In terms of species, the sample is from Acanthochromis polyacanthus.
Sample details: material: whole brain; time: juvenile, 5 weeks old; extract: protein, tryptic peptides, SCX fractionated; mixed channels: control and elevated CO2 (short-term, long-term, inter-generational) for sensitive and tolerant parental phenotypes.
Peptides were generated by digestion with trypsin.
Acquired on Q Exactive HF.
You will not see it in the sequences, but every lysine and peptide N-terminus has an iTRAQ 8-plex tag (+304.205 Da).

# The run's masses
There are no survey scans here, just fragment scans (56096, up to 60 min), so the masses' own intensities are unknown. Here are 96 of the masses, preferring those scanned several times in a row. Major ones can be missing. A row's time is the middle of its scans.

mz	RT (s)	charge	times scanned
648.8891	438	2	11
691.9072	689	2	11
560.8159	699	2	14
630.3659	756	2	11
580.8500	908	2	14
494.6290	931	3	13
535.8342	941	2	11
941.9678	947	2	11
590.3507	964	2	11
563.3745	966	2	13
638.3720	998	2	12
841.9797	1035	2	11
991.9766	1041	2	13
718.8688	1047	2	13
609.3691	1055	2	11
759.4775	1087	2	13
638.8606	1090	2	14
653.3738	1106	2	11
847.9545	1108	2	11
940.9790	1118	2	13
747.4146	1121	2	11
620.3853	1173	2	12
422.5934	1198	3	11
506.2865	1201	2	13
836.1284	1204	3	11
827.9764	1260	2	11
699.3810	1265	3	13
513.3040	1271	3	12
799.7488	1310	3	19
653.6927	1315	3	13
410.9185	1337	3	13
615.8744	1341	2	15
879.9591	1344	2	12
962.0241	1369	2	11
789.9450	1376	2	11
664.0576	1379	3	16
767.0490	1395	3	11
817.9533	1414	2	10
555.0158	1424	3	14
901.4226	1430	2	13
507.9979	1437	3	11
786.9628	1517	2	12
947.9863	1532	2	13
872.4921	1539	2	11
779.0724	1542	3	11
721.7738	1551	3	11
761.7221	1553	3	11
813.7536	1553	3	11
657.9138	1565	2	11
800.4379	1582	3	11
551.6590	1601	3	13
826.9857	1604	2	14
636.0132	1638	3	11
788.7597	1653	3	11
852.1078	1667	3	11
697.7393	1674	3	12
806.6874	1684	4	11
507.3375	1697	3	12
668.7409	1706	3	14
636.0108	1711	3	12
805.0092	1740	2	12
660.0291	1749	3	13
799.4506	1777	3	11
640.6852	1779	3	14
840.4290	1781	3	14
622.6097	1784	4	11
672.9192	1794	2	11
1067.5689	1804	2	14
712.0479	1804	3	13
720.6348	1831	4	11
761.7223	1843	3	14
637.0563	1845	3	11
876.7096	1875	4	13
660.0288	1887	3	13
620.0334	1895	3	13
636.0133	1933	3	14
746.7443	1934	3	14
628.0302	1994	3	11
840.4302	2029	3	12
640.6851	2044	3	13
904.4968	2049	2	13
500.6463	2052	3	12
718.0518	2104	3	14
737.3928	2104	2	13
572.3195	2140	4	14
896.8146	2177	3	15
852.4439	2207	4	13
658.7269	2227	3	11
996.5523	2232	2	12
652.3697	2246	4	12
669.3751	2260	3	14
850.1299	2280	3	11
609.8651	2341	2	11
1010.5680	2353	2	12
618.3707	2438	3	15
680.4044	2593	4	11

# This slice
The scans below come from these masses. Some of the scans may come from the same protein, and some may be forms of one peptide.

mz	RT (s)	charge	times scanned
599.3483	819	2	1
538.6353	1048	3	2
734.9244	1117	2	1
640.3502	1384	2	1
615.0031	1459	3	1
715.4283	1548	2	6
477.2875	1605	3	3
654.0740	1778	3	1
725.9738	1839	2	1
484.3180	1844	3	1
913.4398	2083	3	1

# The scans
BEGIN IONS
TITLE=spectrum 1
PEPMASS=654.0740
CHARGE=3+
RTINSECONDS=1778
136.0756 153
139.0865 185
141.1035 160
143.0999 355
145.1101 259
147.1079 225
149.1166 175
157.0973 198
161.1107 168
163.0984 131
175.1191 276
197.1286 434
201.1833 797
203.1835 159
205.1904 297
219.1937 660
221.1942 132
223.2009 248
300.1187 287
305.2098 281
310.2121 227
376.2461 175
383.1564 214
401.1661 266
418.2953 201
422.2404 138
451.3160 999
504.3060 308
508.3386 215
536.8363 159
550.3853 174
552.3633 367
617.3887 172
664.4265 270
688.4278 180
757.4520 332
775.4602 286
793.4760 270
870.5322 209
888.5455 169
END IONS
Peak labels: intact tag at 305.2098, b1 at 376.2461, internal PPLN at 422.2404, y1 at 451.3160, b2 at 504.3060, y7 2+ at 536.8363, y2 at 552.3633, b3 at 617.3887, b4 at 688.4278, b5-H2O at 757.4520, b5 at 775.4602, b6-H2O at 870.5322, b6 at 888.5455
First choice: AQLASLPPLNVTK
Certainty: 0.99

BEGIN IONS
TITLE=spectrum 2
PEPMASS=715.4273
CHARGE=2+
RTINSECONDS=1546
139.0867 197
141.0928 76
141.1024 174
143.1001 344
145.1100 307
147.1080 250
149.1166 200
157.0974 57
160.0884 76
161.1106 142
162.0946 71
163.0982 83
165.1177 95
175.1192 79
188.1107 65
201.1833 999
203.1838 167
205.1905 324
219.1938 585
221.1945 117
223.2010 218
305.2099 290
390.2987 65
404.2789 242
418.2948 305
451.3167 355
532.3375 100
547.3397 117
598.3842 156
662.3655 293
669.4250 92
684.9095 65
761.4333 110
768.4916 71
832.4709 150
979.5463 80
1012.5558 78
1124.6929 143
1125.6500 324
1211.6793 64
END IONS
Peak labels: intact tag at 305.2099, a1 at 390.2987, b1 at 418.2948, y1 at 451.3167, b2 at 547.3397, y2 at 598.3842, b3 at 662.3655, y3 at 669.4250, b4 at 761.4333, y4 at 768.4916, b5 at 832.4709, b6 at 979.5463, y6 at 1012.5558
First choice: LEDVAFK
Certainty: 0.99

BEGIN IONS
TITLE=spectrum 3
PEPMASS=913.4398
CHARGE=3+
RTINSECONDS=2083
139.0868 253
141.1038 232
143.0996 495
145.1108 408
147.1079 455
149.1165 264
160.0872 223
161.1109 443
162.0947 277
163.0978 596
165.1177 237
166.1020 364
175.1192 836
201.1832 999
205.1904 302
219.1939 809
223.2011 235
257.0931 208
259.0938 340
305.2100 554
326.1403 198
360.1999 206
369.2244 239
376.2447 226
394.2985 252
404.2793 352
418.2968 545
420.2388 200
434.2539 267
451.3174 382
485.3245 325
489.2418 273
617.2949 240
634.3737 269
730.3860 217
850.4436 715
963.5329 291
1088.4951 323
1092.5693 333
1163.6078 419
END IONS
Peak labels: y1 at 175.1192, intact tag at 305.2100, y3 at 360.1999, b1 at 434.2539, y4 at 489.2418, y5 at 617.2949, b3 at 634.3737, y6 at 730.3860, b5 at 850.4436, b6 at 963.5329, y9 at 1088.4951, b7 at 1092.5693, b8 at 1163.6078
First choice: ETVTDLEAINEMNDELQENAR
Certainty: 0.99

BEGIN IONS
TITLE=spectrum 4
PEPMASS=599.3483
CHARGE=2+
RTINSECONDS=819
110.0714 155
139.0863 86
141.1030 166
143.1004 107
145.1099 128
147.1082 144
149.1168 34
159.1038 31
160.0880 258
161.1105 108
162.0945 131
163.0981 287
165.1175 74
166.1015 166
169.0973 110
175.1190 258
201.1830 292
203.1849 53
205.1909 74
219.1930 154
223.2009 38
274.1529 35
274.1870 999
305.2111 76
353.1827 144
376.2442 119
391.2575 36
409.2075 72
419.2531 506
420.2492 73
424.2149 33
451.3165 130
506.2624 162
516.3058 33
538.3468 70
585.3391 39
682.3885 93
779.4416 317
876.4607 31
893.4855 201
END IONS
Peak labels: y1 at 175.1190, y2 at 274.1870, intact tag at 305.2111, a1 at 391.2575, internal PPVD at 409.2075, b1 at 419.2531, internal PPPVD at 506.2624, b2 at 516.3058, y5 at 585.3391, y6 at 682.3885, y7 at 779.4416
First choice: NPPPVDVR
Certainty: 0.99

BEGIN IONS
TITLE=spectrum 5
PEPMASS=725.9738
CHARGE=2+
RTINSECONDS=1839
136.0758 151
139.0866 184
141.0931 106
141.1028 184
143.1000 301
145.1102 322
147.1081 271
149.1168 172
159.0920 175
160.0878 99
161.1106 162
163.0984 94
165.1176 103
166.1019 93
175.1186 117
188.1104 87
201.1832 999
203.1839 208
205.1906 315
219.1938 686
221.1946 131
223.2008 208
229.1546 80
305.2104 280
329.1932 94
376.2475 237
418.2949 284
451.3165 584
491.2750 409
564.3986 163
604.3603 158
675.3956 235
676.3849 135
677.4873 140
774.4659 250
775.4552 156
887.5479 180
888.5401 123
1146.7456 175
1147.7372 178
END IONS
Peak labels: intact tag at 305.2104, b1 at 376.2475, y1 at 451.3165, b2 at 491.2750, y2 at 564.3986, b3 at 604.3603, b4 at 675.3956, y3 at 677.4873, b5 at 774.4659, b6 at 887.5479
First choice: ADLAVLLK
Certainty: 0.99

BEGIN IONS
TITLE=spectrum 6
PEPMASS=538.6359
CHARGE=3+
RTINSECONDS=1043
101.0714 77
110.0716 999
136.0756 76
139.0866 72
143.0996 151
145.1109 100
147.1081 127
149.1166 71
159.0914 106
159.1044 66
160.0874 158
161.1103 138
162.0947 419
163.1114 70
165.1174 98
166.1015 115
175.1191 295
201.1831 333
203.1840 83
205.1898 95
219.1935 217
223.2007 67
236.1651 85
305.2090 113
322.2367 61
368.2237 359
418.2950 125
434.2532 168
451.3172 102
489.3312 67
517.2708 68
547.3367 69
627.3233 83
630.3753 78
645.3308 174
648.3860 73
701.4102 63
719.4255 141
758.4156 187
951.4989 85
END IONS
Peak labels: Q immonium at 101.0714, H immonium at 110.0716, y1 at 175.1191, b1 at 434.2532, y4 at 517.2708, b2 at 547.3367, y5-H2O at 627.3233, b3-H2O at 630.3753, y5 at 645.3308, b3 at 648.3860, b4-H2O at 701.4102, b4 at 719.4255, y6 at 758.4156
First choice: ELTAHLQEVNR
Certainty: 0.99

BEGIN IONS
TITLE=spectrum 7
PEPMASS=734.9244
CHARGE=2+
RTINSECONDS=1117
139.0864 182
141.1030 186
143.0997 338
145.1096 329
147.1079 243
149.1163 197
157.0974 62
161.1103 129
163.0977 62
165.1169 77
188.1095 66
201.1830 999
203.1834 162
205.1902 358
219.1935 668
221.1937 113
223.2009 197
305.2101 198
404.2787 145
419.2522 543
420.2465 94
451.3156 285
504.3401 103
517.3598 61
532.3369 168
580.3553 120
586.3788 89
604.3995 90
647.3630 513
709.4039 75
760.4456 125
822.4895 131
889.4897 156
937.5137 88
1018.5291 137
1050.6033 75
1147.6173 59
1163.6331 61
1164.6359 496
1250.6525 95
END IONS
Peak labels: intact tag at 305.2101, b1 at 419.2522, y1 at 451.3156, a2 at 504.3401, b2 at 532.3369, y2 at 580.3553, b3 at 647.3630, y3 at 709.4039, b4 at 760.4456, y4 at 822.4895, b5 at 889.4897, y5 at 937.5137, b6 at 1018.5291, y6 at 1050.6033
First choice: NLDLEEK
Certainty: 0.99

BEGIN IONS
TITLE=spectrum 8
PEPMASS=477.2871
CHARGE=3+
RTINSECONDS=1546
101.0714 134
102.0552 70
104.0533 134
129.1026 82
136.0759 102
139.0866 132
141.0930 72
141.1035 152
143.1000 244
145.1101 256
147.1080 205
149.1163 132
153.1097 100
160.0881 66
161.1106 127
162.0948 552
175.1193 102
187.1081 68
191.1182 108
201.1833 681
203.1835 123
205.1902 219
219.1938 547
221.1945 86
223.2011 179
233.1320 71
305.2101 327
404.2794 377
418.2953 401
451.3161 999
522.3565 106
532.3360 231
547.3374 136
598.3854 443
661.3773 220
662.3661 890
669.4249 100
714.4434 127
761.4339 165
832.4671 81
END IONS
Same neutral mass as scan 2, at another charge and at about the same time. Recurring here: that scan's b1, b2, b3, b4, b5, y1, y2 and y3.
Peak labels: E immonium at 102.0552, intact tag at 305.2101, b1 at 418.2953, y1 at 451.3161, b2 at 547.3374, y2 at 598.3854, b3 at 662.3661, y3 at 669.4249, b4 at 761.4339, b5 at 832.4671
First choice: LEDVAFK
Certainty: 0.99

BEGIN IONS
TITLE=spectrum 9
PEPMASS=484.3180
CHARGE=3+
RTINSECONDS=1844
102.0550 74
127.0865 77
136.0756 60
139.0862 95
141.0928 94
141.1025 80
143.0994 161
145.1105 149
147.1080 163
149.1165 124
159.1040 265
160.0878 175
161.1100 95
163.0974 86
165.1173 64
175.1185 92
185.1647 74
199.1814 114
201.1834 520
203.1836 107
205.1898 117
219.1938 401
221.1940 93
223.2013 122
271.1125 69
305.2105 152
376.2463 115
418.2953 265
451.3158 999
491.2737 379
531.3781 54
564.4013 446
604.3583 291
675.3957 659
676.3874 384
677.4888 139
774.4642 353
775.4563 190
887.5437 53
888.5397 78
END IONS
The same neutral mass as scan 5, at another charge and at about the same time. Shared peaks include that scan's b2, b3, b4, b5, b6, y1, y2 and y3.
Peak labels: intact tag at 305.2105, b1 at 376.2463, y1 at 451.3158, b2 at 491.2737, y2 at 564.4013, b3 at 604.3583, b4 at 675.3957, y3 at 677.4888, b5 at 774.4642, b6 at 887.5437
First choice: ADLAVLLK
Certainty: 0.99

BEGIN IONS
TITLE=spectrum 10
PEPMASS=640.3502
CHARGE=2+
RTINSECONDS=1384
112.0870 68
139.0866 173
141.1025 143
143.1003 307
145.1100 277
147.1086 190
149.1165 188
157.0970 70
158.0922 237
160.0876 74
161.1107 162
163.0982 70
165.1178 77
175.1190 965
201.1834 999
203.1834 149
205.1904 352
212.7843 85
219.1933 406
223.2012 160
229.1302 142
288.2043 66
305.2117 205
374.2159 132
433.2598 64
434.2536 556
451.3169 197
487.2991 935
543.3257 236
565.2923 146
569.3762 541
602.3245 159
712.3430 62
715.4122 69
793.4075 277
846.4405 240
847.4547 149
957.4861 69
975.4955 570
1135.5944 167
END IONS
Peak labels: R-NH3 immonium at 112.0870, y1-NH3 at 158.0922, y1 at 175.1190, y2-NH3 at 229.1302, intact tag at 305.2117, y4 at 374.2159, b1 at 434.2536, y5 at 487.2991, b2 at 565.2923, y6 at 602.3245, y7 at 715.4122, b4 at 793.4075, y8 at 846.4405
First choice: EMLDLGAAR
Certainty: 0.99

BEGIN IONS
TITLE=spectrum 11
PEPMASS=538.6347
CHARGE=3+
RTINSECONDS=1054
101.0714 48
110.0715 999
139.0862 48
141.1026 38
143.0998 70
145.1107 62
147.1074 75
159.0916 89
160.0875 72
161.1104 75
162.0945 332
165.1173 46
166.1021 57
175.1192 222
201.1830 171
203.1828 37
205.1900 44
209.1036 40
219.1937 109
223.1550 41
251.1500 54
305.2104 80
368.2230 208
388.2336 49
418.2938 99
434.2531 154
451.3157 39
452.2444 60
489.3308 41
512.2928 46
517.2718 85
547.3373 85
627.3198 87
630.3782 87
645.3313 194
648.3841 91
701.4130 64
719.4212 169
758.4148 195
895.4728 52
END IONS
Same precursor as scan 6 and at about the same time. Shared peaks include scan 6's b1, b2, b3, b4, y1, y4, y5 and y6.
Peak labels: Q immonium at 101.0714, H immonium at 110.0715, y1 at 175.1192, internal AH at 209.1036, internal HL-CO at 223.1550, internal HL at 251.1500, intact tag at 305.2104, y3 at 388.2336, b1 at 434.2531, y4 at 517.2718, b2 at 547.3373, y5-H2O at 627.3198, b3-H2O at 630.3782, y5 at 645.3313, b3 at 648.3841, b4-H2O at 701.4130, b4 at 719.4212, y6 at 758.4148, y7 at 895.4728
First choice: ELTAHLQEVNR
Certainty: 0.99

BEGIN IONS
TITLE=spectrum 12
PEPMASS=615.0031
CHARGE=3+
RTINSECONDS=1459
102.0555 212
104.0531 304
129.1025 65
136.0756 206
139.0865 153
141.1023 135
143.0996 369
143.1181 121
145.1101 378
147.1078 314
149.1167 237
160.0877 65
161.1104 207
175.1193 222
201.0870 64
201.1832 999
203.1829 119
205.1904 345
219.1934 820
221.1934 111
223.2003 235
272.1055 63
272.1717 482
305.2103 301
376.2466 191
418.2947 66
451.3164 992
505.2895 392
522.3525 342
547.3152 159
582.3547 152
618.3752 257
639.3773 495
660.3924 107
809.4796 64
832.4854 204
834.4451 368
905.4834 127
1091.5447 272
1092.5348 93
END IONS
Peak labels: E immonium at 102.0555, M immonium at 104.0531, intact tag at 305.2103, b1 at 376.2466, y1 at 451.3164, b2 at 505.2895, y2 at 582.3547, b3 at 618.3752, y3 at 639.3773, y5 at 809.4796, b5 at 834.4451, b6 at 905.4834, b8 at 1091.5447
First choice: AEITDAEGLGMK
Certainty: 0.90

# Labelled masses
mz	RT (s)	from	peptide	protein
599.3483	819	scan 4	NPPPVDVR	Dynactin subunit 1 (A0A3Q1G6G9)
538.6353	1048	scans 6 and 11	ELTAHLQEVNR	Dynactin subunit 1 (A0A3Q1G6G9)
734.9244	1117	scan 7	NLDLEEK	Dynactin subunit 1 (A0A3Q1G6G9)
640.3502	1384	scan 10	EMLDLGAAR	Dynactin subunit 1 (A0A3Q1G6G9)
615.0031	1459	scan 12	AEITDAEGLGMK	Dynactin subunit 1 (A0A3Q1G6G9)
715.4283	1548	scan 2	LEDVAFK	Dynactin subunit 1 (A0A3Q1G6G9)
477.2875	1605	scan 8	LEDVAFK	Dynactin subunit 1 (A0A3Q1G6G9)
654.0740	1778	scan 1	AQLASLPPLNVTK	Dynactin subunit 1 (A0A3Q1G6G9)
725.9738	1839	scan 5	ADLAVLLK	Dynactin subunit 1 (A0A3Q1G6G9)
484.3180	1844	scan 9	ADLAVLLK	Dynactin subunit 1 (A0A3Q1G6G9)
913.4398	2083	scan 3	ETVTDLEAINEMNDELQENAR	Dynactin subunit 1 (A0A3Q1G6G9)

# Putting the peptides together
- Scans 1, 2, 3, 4, 5, 6, 7, 8, 9, 10, 11 and 12: 9 peptides of Dynactin subunit 1 (A0A3Q1G6G9). These scans cover residues 443-449, 455-475, 483-491, 518-528, 774-781, 862-868, 917-924, 930-941 and 1115-1127 of its 1271 residues.